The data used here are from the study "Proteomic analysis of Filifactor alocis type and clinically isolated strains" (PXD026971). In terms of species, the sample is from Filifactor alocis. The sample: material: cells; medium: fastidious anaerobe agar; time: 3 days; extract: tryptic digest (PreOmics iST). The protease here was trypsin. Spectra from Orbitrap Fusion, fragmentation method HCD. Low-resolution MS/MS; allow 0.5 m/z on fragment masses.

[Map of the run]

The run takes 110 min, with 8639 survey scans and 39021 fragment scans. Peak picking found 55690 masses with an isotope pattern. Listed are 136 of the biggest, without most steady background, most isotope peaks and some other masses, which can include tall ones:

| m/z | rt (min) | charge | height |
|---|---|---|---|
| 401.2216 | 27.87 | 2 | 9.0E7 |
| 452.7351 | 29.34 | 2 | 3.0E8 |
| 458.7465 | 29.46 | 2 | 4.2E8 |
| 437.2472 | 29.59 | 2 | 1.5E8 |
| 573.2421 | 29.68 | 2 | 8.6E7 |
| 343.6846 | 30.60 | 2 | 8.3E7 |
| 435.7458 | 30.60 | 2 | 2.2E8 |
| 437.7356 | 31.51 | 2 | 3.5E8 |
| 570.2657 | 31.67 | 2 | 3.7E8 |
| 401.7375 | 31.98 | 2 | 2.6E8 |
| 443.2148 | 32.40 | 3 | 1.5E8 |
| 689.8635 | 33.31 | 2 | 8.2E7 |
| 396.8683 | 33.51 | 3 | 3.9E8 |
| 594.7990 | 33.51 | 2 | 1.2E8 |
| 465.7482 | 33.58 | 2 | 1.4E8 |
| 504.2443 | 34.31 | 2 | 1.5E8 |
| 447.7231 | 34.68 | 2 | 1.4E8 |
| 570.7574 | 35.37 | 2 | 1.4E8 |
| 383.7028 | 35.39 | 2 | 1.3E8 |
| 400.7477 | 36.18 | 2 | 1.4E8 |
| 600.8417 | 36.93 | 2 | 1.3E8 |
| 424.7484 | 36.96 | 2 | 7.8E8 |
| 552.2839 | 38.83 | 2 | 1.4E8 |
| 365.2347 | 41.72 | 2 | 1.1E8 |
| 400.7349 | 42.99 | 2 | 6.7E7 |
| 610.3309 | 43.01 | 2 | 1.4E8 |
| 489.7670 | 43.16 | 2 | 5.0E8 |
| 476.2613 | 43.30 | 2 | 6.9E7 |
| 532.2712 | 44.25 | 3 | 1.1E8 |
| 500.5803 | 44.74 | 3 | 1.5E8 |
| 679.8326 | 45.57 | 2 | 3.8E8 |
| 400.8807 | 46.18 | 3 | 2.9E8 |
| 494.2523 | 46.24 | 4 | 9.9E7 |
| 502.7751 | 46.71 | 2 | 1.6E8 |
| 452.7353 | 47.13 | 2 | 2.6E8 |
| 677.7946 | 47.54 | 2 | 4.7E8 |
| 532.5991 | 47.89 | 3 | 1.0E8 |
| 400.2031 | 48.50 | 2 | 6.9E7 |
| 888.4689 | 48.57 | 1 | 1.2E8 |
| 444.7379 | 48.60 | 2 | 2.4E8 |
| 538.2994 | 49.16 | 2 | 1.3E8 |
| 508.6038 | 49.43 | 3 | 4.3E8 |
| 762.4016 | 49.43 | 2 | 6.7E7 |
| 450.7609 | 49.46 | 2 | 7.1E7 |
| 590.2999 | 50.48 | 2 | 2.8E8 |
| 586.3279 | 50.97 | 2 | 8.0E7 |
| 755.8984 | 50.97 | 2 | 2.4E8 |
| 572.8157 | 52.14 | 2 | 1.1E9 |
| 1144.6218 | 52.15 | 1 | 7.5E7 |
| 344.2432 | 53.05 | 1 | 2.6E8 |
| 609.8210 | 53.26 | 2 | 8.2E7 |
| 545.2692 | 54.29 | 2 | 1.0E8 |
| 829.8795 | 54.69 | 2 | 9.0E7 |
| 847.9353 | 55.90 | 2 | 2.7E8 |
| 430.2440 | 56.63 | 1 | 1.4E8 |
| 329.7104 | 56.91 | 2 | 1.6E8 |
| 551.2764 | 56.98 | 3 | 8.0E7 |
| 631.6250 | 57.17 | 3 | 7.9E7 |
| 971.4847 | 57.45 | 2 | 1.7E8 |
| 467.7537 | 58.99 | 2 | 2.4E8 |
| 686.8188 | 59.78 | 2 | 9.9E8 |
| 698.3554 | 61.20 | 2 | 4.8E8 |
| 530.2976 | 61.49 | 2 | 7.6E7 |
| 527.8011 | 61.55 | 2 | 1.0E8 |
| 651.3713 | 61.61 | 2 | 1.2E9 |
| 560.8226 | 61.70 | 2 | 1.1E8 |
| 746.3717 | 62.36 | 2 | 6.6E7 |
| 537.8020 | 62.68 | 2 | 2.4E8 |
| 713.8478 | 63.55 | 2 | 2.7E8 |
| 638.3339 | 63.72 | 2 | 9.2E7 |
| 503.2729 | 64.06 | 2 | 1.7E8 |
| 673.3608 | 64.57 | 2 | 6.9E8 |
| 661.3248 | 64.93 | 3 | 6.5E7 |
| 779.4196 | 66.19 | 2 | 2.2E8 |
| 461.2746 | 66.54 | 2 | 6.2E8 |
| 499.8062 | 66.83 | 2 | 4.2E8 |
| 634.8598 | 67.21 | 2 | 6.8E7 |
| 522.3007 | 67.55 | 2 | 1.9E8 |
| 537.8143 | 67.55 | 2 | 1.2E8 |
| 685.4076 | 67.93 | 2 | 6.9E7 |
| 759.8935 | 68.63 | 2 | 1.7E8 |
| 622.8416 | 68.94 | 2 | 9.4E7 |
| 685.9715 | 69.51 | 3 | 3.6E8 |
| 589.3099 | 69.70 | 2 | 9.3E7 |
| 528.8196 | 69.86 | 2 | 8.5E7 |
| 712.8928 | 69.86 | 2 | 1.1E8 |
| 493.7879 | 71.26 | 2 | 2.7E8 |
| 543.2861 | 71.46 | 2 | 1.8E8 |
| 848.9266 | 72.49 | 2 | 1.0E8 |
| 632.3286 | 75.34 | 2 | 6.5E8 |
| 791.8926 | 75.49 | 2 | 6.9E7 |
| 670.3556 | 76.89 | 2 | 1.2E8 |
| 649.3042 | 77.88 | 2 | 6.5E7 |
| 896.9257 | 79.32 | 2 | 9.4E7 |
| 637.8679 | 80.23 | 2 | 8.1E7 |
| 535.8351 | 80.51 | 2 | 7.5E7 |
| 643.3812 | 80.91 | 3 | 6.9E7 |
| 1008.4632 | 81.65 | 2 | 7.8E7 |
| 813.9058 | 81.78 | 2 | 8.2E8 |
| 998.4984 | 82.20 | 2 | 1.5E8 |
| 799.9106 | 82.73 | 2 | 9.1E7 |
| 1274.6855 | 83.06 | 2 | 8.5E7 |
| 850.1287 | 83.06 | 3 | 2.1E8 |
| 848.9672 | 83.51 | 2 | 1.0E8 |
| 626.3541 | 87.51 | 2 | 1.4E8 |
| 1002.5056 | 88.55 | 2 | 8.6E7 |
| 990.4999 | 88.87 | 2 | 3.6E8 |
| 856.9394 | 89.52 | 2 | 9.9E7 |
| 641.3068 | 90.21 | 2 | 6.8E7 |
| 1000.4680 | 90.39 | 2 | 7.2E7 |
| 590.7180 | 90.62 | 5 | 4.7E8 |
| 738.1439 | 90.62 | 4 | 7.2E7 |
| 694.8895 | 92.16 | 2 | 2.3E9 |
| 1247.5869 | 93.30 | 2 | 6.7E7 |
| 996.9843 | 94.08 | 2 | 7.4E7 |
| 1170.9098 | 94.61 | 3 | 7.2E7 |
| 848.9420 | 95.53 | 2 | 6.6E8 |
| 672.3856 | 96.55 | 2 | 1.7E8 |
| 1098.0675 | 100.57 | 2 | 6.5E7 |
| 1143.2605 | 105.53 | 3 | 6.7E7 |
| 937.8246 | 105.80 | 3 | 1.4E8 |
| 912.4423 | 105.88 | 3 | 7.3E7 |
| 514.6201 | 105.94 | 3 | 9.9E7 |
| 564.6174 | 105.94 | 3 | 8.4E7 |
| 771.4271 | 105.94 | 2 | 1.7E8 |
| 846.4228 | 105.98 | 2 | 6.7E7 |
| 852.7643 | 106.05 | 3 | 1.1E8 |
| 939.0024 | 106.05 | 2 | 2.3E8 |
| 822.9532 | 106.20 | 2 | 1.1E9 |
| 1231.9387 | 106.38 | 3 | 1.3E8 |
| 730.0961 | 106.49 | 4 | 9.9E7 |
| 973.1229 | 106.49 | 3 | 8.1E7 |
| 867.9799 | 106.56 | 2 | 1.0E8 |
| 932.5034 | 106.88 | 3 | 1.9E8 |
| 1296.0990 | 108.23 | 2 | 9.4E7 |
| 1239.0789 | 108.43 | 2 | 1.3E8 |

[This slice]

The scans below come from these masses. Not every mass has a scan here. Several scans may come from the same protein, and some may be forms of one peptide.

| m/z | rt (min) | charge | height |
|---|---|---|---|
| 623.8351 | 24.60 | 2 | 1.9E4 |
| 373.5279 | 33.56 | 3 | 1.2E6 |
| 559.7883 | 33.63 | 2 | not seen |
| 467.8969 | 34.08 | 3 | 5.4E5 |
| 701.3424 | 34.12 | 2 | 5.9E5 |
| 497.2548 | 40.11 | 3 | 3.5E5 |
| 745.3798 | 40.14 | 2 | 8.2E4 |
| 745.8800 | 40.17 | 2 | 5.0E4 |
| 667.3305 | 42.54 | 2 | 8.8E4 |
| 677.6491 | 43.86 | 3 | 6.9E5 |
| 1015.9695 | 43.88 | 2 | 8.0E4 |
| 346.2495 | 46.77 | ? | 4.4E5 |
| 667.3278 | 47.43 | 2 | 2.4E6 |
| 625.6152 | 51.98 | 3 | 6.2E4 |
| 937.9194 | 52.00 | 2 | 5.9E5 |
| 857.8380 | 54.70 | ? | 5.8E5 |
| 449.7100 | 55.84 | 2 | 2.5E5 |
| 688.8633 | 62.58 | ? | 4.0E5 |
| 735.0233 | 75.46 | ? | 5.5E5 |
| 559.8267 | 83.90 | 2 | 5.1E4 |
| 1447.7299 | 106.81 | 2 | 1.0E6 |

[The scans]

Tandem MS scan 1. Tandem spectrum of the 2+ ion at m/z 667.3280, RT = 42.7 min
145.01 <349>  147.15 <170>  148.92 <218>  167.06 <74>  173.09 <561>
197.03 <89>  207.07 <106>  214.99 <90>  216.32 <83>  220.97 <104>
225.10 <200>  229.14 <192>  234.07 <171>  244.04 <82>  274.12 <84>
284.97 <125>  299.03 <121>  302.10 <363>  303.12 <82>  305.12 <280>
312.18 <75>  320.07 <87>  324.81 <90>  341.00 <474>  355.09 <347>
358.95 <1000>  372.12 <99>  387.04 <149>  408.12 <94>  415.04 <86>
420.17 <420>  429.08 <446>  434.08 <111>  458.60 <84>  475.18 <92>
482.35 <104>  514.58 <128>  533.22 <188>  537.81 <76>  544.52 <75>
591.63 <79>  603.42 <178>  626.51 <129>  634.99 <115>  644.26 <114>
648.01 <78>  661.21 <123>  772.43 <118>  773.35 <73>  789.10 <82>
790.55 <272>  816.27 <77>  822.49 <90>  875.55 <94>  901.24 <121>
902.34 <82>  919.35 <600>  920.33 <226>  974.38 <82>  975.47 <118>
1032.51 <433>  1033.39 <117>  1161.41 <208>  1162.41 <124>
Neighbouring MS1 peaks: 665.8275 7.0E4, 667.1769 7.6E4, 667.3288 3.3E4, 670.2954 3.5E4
Peak annotations: 919.35 [y8], 173.09 [b2], 1032.51 [y9], 420.17 [y4], 302.10 [b3], 145.01 [a2], 305.12 [y3], 920.33 [y8 M+1], 1161.41 [y10], 533.22 [y5], 147.15 [y1], 1162.41 [y10 M+1], 661.21 [y6], 1033.39 [y9 M+1], 644.26 [y6-NH3], 415.04 [b4], 274.12 [a3]
Peptide: TAEIEEQLDSAK [very high]
Source protein: ATP synthase subunit b (atpF, D6GTQ6)

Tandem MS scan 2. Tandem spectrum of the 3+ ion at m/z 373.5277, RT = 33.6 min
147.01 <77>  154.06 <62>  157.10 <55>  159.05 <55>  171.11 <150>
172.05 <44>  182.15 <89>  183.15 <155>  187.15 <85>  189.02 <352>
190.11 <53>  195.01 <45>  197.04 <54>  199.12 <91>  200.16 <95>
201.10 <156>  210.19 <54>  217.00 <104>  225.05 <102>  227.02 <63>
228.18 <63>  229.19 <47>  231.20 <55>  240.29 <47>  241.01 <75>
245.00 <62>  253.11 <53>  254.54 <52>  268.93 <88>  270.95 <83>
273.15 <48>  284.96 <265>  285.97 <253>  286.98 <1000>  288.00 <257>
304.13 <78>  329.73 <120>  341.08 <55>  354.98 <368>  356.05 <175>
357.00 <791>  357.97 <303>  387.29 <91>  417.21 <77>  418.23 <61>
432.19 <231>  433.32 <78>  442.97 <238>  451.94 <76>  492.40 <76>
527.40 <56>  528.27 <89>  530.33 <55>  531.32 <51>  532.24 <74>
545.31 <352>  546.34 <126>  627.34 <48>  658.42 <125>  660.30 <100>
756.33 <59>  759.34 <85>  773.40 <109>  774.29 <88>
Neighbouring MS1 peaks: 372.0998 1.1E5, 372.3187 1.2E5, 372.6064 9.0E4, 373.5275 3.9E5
Peak annotations: 189.02 [a2], 545.31 [y4], 432.19 [y3], 546.34 [y4 M+1], 658.42 [y5], 329.73 [y5^2], 773.40 [y6], 217.00 [b2], 199.12 [b2-H2O], 387.29 [y6^2], 528.27 [y4-NH3], 433.32 [y3 M+1], 147.01 [y1], 451.94 [y7^2], 231.20 [b4^2], 273.15 [y4^2]
Peptide: SEEDILREK [very high]
Source protein: ATP synthase subunit b (atpF, D6GTQ6)

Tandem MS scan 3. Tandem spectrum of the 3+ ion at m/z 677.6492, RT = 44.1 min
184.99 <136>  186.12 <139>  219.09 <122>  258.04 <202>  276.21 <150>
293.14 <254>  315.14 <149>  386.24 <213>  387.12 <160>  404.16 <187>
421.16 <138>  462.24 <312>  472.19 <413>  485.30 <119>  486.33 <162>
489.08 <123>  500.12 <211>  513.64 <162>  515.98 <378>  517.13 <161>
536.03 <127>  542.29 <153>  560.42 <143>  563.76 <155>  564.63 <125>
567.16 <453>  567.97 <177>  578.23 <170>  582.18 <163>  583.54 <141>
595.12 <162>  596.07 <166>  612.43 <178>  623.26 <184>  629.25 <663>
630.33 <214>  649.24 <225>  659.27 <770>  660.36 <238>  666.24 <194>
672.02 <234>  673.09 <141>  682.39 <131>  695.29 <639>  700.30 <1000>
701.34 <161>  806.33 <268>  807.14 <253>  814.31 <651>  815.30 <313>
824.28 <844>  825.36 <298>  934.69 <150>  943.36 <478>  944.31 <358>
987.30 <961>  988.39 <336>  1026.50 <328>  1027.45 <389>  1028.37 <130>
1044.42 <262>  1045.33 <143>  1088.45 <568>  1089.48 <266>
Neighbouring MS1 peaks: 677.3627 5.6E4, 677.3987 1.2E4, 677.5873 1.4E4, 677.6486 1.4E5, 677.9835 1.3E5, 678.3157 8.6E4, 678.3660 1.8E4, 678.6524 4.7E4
Peak annotations: 700.30 [b6], 987.30 [y7], 824.28 [y6], 629.25 [b5], 814.31 [b7 or b13^2], 695.29 [y5], 1088.45 [y8], 943.36 [b8], 567.16 [y4], 472.19 [b8^2], 944.31 [b8 M+1], 988.39 [y7 M+1], 825.36 [y6 M+1], 806.33 [y6-H2O], 1089.48 [y8 M+1], 1044.42 [b9], 630.33 [b5 M+1], 258.04 [b2], 666.24 [y10^2], 404.16 [y3], 567.97 [y4 M+1], 513.64 [b9-H2O^2], 701.34 [b6 M+1], 276.21 [y2], 315.14 [b5^2], 1045.33 [b9 M+1]
Peptide: RTEELANETYEQYQEK [very high]
Source protein: ATP synthase subunit b (atpF, D6GTQ6)

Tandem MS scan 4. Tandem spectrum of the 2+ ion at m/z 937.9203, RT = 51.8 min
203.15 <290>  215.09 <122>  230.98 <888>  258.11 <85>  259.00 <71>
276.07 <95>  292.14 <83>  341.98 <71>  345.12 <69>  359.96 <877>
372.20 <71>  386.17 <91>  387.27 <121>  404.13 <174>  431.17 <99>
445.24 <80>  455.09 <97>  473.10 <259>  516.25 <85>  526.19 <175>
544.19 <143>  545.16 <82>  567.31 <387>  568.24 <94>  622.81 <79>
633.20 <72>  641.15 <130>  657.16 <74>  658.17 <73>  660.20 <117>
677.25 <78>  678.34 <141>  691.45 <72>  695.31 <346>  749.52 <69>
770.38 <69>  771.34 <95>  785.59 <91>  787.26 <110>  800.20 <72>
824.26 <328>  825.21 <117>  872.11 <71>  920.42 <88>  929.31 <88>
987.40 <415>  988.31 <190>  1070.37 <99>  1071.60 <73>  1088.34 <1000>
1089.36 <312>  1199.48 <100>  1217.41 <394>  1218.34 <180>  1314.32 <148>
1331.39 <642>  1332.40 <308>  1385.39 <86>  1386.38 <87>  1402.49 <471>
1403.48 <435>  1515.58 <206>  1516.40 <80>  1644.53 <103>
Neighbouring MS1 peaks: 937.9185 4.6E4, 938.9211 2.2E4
Compared with scan 3, this peptide measures about 156.10 Da lighter. Recurring here: scan 3's y2, y3, y4, y5, y6, y7 and y8. Shifted by that mass: that scan's b5 to 473.10 (b4 here), b6 to 544.19 (b5 here), b8 to 787.26 (b7 here).
Peak annotations: 1088.34 [y8], 230.98 [b2], 359.96 [b3], 1331.39 [y10], 1402.49 [y11], 1403.48 [y11 M+1], 987.40 [y7], 1217.41 [y9], 567.31 [y4], 695.31 [y5], 824.26 [y6], 1089.36 [y8 M+1], 1332.40 [y10 M+1], 473.10 [b4], 1515.58 [y12], 988.31 [y7 M+1], 1218.34 [y9 M+1], 526.19 [b5-H2O], 404.13 [y3], 544.19 [b5], 641.15 [b6-NH3], 825.21 [y6 M+1], 787.26 [b7], 1644.53 [y13], 1199.48 [y9-H2O], 1070.37 [y8-H2O], 455.09 [b4-H2O], 276.07 [y2], 568.24 [y4 M+1], 386.17 [y3-H2O], 1386.38 [y11-NH3 M+1], 1385.39 [y11-NH3], 258.11 [y2-H2O], 516.25 [a5], 1516.40 [y12 M+1], 677.25 [y5-H2O], 657.16 [y10-H2O^2], 658.17 [b6], 341.98 [b3-H2O], 770.38 [b7-NH3]
Peptide: TEELANETYEQYQEK [very high]
Source protein: ATP synthase subunit b (atpF, D6GTQ6)

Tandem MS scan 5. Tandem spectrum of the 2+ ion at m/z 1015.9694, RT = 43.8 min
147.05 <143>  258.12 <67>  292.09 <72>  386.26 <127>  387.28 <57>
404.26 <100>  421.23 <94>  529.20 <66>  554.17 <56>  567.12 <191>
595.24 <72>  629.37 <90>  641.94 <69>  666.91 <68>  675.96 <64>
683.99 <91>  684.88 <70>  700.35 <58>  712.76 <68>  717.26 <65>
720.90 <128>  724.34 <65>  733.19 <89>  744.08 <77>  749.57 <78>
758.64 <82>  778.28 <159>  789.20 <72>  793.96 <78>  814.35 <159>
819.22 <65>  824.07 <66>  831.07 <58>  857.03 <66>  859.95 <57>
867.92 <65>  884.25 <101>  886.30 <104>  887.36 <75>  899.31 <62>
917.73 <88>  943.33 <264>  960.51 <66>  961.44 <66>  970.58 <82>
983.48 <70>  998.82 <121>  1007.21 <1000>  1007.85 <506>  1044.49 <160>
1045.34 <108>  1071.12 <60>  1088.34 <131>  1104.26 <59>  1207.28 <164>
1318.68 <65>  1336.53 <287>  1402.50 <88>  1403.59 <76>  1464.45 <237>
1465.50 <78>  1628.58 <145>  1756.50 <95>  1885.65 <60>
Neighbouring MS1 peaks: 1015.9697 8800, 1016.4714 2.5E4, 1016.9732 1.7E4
The same neutral mass as scan 3, at another charge and at about the same time. Recurring here: scan 3's b5, b6, b8, b9, y3, y4, y6 and y8.
Peak annotations: 1007.21 [prec-H2O^2], 1007.85 [prec-NH3^2], 1336.53 [b11], 943.33 [b8], 1464.45 [b12], 567.12 [y4], 1207.28 [b10], 1044.49 [b9], 814.35 [b7], 147.05 [y1], 1088.34 [y8], 386.26 [y3-H2O], 1045.34 [b9 M+1], 404.26 [y3], 629.37 [b5], 1402.50 [y11], 758.64 [y12^2], 1465.50 [b12 M+1], 1403.59 [y11 M+1], 824.07 [y6], 1318.68 [b11-H2O], 700.35 [b6]
Peptide: RTEELANETYEQYQEK [very high]
Source protein: ATP synthase subunit b (atpF, D6GTQ6)

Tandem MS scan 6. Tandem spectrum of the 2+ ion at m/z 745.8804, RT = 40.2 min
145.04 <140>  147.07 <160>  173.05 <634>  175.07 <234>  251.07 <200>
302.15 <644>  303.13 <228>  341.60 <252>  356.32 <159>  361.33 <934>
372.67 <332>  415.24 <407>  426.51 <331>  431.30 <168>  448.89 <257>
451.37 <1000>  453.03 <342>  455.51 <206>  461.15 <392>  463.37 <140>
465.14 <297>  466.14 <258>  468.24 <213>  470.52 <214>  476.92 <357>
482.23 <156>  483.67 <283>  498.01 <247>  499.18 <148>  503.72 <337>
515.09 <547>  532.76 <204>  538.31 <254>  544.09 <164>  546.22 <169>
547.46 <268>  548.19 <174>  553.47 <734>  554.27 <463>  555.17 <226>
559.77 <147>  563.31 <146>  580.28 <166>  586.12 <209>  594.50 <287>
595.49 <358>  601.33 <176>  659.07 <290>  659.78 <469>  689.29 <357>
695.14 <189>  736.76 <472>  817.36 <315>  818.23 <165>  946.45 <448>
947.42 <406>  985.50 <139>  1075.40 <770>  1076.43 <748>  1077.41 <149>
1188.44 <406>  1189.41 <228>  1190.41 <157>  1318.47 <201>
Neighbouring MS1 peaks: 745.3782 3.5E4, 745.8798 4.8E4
Peak annotations: 1075.40 [y9], 302.15 [b3], 173.05 [b2], 659.78 [y11^2], 946.45 [y8], 415.24 [b4], 1188.44 [y10], 461.15 [y4], 689.29 [y6], 817.36 [y7], 538.31 [y9^2], 175.07 [y1], 1189.41 [y10 M+1], 818.23 [y7 M+1], 544.09 [b5], 145.04 [a2]
Peptide: TAEIEEQLDSAKR selected as M+1 [very high]
Source protein: ATP synthase subunit b (atpF, D6GTQ6)

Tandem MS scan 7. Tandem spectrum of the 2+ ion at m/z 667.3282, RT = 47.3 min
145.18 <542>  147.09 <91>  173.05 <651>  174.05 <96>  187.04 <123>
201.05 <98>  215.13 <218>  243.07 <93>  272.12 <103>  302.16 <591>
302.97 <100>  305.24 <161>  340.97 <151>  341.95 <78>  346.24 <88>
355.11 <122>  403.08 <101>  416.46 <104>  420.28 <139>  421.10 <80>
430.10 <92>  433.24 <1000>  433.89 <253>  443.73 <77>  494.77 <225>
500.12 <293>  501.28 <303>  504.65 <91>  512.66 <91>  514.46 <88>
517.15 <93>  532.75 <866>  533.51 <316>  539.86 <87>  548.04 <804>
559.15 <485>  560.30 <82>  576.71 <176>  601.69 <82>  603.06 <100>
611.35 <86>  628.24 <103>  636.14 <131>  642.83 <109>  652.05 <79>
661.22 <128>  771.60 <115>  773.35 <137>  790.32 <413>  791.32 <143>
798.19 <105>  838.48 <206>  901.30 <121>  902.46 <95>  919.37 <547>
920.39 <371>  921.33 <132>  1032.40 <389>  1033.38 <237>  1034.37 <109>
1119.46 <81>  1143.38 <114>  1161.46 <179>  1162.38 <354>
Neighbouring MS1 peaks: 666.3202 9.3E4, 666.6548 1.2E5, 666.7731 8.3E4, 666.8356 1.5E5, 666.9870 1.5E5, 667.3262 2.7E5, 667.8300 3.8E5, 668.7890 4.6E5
Same precursor as scan 1, but 5 min later. Shared peaks include that scan's b3, y1, y3, y4, y6, y8, y9 and y10.
Peak annotations: 173.05 [b2], 302.16 [b3], 919.37 [y8], 145.18 [a2], 790.32 [y7], 1032.40 [y9], 920.39 [y8 M+1], 1033.38 [y9 M+1], 1161.46 [y10], 305.24 [y3], 791.32 [y7 M+1], 420.28 [y4], 773.35 [y7-NH3 or a7], 661.22 [y6], 901.30 [y8-H2O], 403.08 [y4-NH3], 201.05 [y2-NH3], 147.09 [y1]
Peptide: TAEIEEQLDSAK [very high]
Source protein: ATP synthase subunit b (atpF, D6GTQ6)

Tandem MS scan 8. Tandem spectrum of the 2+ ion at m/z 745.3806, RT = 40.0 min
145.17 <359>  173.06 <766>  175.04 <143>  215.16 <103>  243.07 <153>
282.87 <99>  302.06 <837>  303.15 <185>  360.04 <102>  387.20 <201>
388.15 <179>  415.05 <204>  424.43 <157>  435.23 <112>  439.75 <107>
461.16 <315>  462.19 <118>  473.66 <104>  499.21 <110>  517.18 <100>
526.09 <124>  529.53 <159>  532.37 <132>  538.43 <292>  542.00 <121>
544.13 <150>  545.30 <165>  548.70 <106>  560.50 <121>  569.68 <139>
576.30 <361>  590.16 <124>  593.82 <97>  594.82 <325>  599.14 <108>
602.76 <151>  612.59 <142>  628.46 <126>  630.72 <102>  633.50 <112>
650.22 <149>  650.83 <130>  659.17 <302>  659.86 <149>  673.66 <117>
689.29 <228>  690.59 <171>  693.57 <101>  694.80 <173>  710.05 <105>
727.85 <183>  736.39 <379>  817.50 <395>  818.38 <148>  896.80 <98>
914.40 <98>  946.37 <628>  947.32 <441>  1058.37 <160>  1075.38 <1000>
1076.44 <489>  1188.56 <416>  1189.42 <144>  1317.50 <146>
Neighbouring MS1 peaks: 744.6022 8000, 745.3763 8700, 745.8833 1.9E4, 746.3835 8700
Against scan 7, this peptide measures about 156.10 Da heavier. Shared peaks include scan 7's b2 and b3. Shifted by that mass: that scan's y3 to 461.16 (y4 here), y4 to 576.30 (y5 here), y6 to 817.50 (y7 here), y7 to 946.37 (y8 here), y8 to 1075.38 (y9 here).
Peak annotations: 1075.38 [y9], 302.06 [b3], 173.06 [b2], 946.37 [y8], 1076.44 [y9 M+1], 947.32 [y8 M+1], 1188.56 [y10], 817.50 [y7], 736.39 [prec-H2O^2], 576.30 [y5], 145.17 [a2], 594.82 [y10^2], 461.16 [y4], 659.17 [y11^2], 538.43 [y9^2], 689.29 [y6], 415.05 [b4], 387.20 [a4], 694.80 [y12^2], 1058.37 [y9-NH3], 544.13 [b5], 818.38 [y7 M+1], 1317.50 [y11], 1189.42 [y10 M+1], 175.04 [y1], 526.09 [b5-H2O], 462.19 [y4 M+1], 473.66 [y8^2], 914.40 [b8]
Peptide: TAEIEEQLDSAKR [very high]
Source protein: ATP synthase subunit b (atpF, D6GTQ6)

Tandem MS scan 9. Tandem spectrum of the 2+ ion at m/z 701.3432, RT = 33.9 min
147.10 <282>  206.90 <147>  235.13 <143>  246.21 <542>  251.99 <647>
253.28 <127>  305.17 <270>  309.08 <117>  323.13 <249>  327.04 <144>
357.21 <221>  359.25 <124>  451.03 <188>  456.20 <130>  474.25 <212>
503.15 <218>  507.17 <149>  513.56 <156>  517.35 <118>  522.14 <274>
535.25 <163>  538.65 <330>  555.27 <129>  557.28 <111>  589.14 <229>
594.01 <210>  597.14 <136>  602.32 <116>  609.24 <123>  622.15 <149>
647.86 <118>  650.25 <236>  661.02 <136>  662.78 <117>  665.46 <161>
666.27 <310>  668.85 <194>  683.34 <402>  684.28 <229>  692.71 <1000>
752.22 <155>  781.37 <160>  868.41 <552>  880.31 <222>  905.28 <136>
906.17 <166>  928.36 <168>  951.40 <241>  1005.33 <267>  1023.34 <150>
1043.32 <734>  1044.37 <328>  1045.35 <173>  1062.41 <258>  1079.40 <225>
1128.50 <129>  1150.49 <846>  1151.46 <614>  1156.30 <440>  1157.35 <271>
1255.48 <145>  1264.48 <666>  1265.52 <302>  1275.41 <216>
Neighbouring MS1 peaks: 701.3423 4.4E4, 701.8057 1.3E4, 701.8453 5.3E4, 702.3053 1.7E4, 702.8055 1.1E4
Peak annotations: 692.71 [prec-H2O^2], 1150.49 [y10], 1043.32 [b9], 1264.48 [y11], 251.99 [b2], 1151.46 [y10 M+1], 246.21 [y2], 1156.30 [b10], 1044.37 [b9 M+1], 1265.52 [y11 M+1], 147.10 [y1], 522.14 [b5], 1157.35 [b10 M+1], 1062.41 [y9-NH3], 323.13 [b3], 951.40 [y8], 650.25 [b6], 589.14 [y5], 1079.40 [y9], 880.31 [y7], 474.25 [y4], 451.03 [b4], 928.36 [b8], 752.22 [y6], 1255.48 [b11], 456.20 [y4-H2O], 359.25 [y3]
Peptide: HNAQAQYDDIVK [very high]
Source protein: ATP synthase subunit b (atpF, D6GTQ6)

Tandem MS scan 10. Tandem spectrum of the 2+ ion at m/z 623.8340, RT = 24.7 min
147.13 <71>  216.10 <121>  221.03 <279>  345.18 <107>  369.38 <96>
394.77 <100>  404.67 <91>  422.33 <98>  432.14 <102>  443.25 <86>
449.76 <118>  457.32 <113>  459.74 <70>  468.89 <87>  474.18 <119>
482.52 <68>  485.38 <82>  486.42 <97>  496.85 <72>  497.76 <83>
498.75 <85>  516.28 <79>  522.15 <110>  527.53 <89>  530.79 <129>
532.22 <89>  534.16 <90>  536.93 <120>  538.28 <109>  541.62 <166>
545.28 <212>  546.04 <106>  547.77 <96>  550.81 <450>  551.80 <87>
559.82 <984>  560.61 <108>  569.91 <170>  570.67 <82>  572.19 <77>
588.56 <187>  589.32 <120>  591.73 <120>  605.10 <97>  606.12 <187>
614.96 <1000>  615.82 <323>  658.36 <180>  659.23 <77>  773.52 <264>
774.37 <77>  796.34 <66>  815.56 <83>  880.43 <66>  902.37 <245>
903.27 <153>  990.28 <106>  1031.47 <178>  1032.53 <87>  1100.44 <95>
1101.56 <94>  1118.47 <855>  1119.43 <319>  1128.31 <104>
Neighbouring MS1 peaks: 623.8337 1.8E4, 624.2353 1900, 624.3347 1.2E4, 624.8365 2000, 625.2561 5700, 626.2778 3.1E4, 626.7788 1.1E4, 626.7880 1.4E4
Relative to scan 2, the neutral mass is about 128.09 Da heavier. Recurring here: scan 2's y1, y3, y4, y5 and y6. Shifted by that mass, divided by the ion's charge: scan 2's b2 to 345.18 (b3 here), y7^2 to 516.28 (y8^2 here).
Peak annotations: 614.96 [prec-H2O^2], 559.82 [y9^2], 1118.47 [y9], 550.81 [b9^2 or y9-H2O^2], 1119.43 [y9 M+1], 773.52 [y6], 902.37 [y7], 545.28 [y4], 658.36 [y5], 1031.47 [y8], 903.27 [y7 M+1], 216.10 [b2], 474.18 [b4], 345.18 [b3], 432.14 [y3], 1100.44 [b9], 1032.53 [y8 M+1], 516.28 [y8^2], 572.19 [b5-NH3], 774.37 [y6 M+1], 659.23 [y5 M+1], 147.13 [y1]
Peptide: KSEEDILREK [very high]
Source protein: ATP synthase subunit b (atpF, D6GTQ6)

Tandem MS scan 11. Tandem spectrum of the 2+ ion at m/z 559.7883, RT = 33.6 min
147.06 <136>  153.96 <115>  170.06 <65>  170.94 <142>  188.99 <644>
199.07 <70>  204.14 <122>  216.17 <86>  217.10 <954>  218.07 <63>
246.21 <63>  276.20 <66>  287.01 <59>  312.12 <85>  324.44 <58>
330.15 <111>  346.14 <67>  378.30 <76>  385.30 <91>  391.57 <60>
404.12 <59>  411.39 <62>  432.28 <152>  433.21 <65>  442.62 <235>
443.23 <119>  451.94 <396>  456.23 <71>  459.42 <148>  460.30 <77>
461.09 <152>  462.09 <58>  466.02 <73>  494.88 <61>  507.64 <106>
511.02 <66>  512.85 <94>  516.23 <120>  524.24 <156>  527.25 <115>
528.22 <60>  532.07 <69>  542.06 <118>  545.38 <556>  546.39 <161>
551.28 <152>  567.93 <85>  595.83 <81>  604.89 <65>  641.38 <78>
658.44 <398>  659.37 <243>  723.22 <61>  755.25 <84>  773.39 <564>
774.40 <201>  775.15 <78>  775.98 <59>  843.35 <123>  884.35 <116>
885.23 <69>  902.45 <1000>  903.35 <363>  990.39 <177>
The same neutral mass as scan 2, in a different charge state and at about the same time. Shared peaks include that scan's b2, y1, y3, y4, y5, y5^2, y6 and y7^2.
Peak annotations: 902.45 [y7], 217.10 [b2], 188.99 [a2], 773.39 [y6], 545.38 [y4], 658.44 [y5], 451.94 [y7^2], 903.35 [y7 M+1], 774.40 [y6 M+1], 546.39 [y4 M+1], 432.28 [y3], 461.09 [b4], 147.06 [y1], 843.35 [b7], 516.23 [y8^2], 527.25 [y4-H2O], 330.15 [y5^2], 641.38 [y5-NH3], 199.07 [b2-H2O], 346.14 [b3], 276.20 [y2], 462.09 [b4 M+1]
Peptide: SEEDILREK [very high]
Source protein: ATP synthase subunit b (atpF, D6GTQ6)

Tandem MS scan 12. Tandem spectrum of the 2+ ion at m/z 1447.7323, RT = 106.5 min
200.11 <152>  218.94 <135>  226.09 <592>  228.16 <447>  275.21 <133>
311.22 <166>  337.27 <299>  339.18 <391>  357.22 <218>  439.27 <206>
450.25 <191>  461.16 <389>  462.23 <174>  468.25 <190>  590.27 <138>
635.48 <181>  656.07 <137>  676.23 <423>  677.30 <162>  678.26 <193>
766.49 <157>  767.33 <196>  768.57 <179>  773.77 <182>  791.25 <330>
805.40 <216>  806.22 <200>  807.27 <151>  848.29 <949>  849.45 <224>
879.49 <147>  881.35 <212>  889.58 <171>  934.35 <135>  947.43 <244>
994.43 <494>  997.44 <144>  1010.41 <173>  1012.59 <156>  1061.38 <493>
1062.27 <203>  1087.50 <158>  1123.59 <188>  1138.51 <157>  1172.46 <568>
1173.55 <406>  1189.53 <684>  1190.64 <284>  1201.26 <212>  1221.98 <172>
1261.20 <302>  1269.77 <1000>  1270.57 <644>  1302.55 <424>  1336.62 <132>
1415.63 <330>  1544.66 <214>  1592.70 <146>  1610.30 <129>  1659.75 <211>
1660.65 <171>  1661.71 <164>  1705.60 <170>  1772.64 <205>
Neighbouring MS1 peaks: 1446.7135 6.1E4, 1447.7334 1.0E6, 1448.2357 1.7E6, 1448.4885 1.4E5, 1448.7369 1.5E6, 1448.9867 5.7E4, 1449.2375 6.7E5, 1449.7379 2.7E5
Peak annotations: 1269.77 [y22^2], 848.29 [y7], 1189.53 [y10], 1172.46 [y10-NH3], 1061.38 [y9], 228.16 [b2], 1302.55 [y11], 676.23 [y5], 1173.55 [y10-NH3 M+1], 339.18 [b3-H2O], 461.16 [y3], 791.25 [y6], 1415.63 [y12], 1190.64 [y10 M+1], 947.43 [y8], 849.45 [y7 M+1], 357.22 [b3], 805.40 [b7-H2O], 1544.66 [y13], 1659.75 [y14], 1062.27 [y9 M+1], 678.26 [b6-NH3], 1660.65 [y14 M+1], 200.11 [a2], 1592.70 [b14], 934.35 [y16-H2O^2], 275.21 [y2]
Peptide: NIEPQIQGELIDELIQNVGDSQWQK [very high]
Source protein: ATP synthase subunit b (atpF, D6GTQ6)

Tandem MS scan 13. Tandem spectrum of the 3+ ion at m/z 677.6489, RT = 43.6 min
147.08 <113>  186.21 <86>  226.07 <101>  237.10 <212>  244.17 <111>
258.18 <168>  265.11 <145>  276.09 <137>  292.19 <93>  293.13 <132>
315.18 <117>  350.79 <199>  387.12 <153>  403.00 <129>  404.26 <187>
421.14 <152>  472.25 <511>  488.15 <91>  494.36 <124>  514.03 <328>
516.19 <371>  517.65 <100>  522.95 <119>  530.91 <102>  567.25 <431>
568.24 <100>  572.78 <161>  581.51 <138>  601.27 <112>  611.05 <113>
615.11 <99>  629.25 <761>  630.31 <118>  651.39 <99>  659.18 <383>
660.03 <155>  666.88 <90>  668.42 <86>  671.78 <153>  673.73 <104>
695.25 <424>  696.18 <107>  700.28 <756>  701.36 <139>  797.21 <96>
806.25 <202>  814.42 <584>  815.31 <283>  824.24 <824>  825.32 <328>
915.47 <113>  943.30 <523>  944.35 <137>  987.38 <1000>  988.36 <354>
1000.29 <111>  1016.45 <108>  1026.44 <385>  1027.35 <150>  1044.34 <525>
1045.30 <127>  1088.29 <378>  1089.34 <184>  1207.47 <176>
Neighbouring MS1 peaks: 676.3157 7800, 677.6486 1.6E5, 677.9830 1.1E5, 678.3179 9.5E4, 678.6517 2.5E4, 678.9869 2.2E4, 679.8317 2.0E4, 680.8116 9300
Same neutral mass as scan 5, at another charge and at about the same time. Recurring here: that scan's b6, b9, b10, y1, y3, y4, y6 and y8.
Peak annotations: 987.38 [y7], 824.24 [y6], 629.25 [b5], 700.28 [b6], 814.42 [b7 or b13^2], 1044.34 [b9], 943.30 [b8 or b15^2], 472.25 [b8^2], 567.25 [y4], 695.25 [y5], 1088.29 [y8], 516.19 [b4], 988.36 [y7 M+1], 825.32 [y6 M+1], 350.79 [b6^2], 404.26 [y3], 1089.34 [y8 M+1], 1207.47 [b10], 258.18 [b2], 387.12 [b3], 671.78 [prec-H2O^3], 701.36 [b6 M+1], 276.09 [y2], 1045.30 [b9 M+1], 494.36 [y7^2], 522.95 [b9^2], 630.31 [b5 M+1], 315.18 [b5^2], 147.08 [y1], 696.18 [y5 M+1], 568.24 [y4 M+1], 797.21 [b7-NH3], 488.15 [a4]
Peptide: RTEELANETYEQYQEK [very high]
Source protein: ATP synthase subunit b (atpF, D6GTQ6)

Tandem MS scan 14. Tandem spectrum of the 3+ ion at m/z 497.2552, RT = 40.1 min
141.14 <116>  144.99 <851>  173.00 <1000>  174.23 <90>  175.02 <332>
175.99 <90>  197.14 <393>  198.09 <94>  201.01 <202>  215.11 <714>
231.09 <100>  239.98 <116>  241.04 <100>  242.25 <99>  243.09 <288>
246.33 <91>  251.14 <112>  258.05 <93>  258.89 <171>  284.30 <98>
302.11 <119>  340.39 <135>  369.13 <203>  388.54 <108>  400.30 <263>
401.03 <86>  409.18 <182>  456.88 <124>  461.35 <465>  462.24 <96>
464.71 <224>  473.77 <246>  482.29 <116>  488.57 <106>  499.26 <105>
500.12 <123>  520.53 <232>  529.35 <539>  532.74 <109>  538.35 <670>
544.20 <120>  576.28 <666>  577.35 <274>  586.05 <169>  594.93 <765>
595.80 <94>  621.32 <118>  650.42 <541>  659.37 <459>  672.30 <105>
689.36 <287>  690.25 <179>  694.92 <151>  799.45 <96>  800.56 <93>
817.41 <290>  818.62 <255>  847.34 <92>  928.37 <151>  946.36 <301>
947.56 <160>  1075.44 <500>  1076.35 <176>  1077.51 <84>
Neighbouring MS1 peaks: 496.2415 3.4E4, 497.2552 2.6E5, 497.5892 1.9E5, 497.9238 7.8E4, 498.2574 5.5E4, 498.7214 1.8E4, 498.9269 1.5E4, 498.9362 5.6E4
Same neutral mass as scan 8, in a different charge state and at about the same time. Shared peaks include that scan's y7, y8, y8^2, y9, y9^2, y10^2, y11^2 and y12^2.
Peak annotations: 173.00 [b2], 144.99 [a2], 594.93 [y10^2], 538.35 [y9^2], 576.28 [y5], 529.35 [y9-H2O^2], 1075.44 [y9], 461.35 [y4], 659.37 [y11^2], 175.02 [y1], 946.36 [y8], 817.41 [y7], 689.36 [y6], 577.35 [y5 M+1], 473.77 [y8^2], 409.18 [y7^2], 1076.35 [y9 M+1], 947.56 [y8 M+1], 694.92 [y12^2], 544.20 [b5], 302.11 [b3], 672.30 [y6-NH3], 462.24 [y4 M+1], 401.03 [b7^2]
Peptide: TAEIEEQLDSAKR [very high]
Source protein: ATP synthase subunit b (atpF, D6GTQ6)

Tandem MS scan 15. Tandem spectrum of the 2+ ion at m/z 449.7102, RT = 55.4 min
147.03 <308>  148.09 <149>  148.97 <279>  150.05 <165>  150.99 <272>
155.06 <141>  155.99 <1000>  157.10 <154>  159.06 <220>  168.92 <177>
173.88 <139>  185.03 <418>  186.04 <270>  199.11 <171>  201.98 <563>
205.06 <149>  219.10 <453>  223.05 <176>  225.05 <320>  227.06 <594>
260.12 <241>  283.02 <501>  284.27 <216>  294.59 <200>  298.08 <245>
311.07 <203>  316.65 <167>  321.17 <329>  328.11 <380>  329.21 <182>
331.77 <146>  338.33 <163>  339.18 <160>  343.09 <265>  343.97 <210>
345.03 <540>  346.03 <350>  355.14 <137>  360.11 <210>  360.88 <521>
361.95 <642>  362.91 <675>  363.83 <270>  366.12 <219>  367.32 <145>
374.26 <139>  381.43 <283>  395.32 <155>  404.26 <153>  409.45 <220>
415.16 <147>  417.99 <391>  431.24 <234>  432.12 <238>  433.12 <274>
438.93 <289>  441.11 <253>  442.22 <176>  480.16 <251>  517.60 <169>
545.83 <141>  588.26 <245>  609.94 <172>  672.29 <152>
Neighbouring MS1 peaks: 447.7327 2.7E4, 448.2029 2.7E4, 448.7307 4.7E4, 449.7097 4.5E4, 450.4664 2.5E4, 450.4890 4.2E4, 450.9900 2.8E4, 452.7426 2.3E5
Peak annotations: nothing assigned
Peptide: no confident match

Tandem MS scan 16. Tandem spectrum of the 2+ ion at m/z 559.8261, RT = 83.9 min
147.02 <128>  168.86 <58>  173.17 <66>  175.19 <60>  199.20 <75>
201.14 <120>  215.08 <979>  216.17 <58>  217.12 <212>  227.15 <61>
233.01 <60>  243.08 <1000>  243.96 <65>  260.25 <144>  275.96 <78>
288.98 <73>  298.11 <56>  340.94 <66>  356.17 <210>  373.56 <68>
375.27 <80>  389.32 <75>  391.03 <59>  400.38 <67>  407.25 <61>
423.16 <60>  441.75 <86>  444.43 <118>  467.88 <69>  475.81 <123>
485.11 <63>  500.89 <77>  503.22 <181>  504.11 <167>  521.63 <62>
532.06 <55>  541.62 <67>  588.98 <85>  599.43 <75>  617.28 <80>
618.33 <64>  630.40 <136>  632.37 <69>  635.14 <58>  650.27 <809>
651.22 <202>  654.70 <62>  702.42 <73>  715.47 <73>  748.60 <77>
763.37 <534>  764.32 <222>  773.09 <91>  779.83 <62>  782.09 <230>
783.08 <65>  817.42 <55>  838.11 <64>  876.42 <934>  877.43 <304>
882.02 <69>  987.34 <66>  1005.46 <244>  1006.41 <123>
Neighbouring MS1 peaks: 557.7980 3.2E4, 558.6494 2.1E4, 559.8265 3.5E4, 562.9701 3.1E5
Peak annotations: 243.08 [b2], 215.08 [a2], 876.42 [y7], 650.27 [y5], 763.37 [y6], 877.43 [y7 M+1], 1005.46 [y8], 764.32 [y6 M+1], 356.17 [b3], 651.22 [y5 M+1], 503.22 [y4], 260.25 [y2], 147.02 [y1], 1006.41 [y8 M+1], 375.27 [y3], 632.37 [y5-H2O], 485.11 [y4-H2O]
Peptide: LELLFQDLK [very high]
Source protein: Transcriptional regulator, TetR family (HMPREF0389_00975, D6GQK0)

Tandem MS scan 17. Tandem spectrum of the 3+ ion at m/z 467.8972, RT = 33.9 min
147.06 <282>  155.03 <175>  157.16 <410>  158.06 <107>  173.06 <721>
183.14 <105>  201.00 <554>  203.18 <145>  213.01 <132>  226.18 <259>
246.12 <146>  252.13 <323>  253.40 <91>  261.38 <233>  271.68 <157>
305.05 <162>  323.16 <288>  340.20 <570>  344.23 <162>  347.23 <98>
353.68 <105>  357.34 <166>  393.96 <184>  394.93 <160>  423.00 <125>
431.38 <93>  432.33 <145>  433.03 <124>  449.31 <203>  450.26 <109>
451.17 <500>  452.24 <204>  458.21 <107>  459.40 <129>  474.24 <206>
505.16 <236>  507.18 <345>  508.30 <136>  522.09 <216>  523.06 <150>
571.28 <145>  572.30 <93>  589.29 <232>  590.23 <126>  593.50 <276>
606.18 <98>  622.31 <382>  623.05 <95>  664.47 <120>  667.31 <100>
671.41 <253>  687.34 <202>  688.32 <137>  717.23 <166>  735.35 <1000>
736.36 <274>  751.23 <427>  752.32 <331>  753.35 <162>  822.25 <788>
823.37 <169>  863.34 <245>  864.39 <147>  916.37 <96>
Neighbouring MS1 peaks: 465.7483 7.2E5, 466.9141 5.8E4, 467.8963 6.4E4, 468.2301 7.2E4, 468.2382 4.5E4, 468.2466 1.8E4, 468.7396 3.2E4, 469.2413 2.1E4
The same neutral mass as scan 9, at another charge and at about the same time. Recurring here: scan 9's b2, b3, b4, y1, y2, y4 and y5.
Peak annotations: 451.17 [b4], 252.13 [b2], 323.16 [b3], 147.06 [y1], 226.18 [b4^2], 505.16 [b5-NH3], 589.29 [y5], 522.09 [b9^2 or b5], 474.24 [y4], 452.24 [b4 M+1], 305.05 [b3-H2O], 246.12 [y2], 571.28 [y5-H2O]
Peptide: HNAQAQYDDIVK [very high]
Source protein: ATP synthase subunit b (atpF, D6GTQ6)

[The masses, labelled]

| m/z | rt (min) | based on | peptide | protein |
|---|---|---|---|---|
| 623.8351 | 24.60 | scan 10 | KSEEDILREK | atpF |
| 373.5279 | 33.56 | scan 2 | SEEDILREK | atpF |
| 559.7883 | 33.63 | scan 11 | SEEDILREK | atpF |
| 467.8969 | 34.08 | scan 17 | HNAQAQYDDIVK | atpF |
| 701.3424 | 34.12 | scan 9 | HNAQAQYDDIVK | atpF |
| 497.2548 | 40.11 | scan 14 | TAEIEEQLDSAKR | atpF |
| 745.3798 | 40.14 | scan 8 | TAEIEEQLDSAKR | atpF |
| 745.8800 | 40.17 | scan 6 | TAEIEEQLDSAKR selected as M+1 | atpF |
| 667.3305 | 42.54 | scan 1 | TAEIEEQLDSAK | atpF |
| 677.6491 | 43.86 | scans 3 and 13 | RTEELANETYEQYQEK | atpF |
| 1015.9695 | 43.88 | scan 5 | RTEELANETYEQYQEK | atpF |
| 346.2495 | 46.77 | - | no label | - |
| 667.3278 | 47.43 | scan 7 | TAEIEEQLDSAK | atpF |
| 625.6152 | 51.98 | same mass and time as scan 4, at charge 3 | TEELANETYEQYQEK | atpF |
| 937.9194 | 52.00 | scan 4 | TEELANETYEQYQEK | atpF |
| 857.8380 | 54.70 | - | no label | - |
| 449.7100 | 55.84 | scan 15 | no label | - |
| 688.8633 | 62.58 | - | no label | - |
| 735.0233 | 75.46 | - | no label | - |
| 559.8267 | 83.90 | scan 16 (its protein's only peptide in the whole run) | LELLFQDLK | Transcriptional regulator, TetR family (D6GQK0) (rests on one peptide) |
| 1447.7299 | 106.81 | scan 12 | NIEPQIQGELIDELIQNVGDSQWQK | atpF |

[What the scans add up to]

- Scans 1, 2, 3, 4, 5, 6, 7, 8, 9, 10, 11, 12, 13, 14 and 17: 8 peptides of ATP synthase subunit b (atpF, D6GTQ6). These scans cover residues 46-73, 90-101, 113-122 and 148-172 of its 172 residues.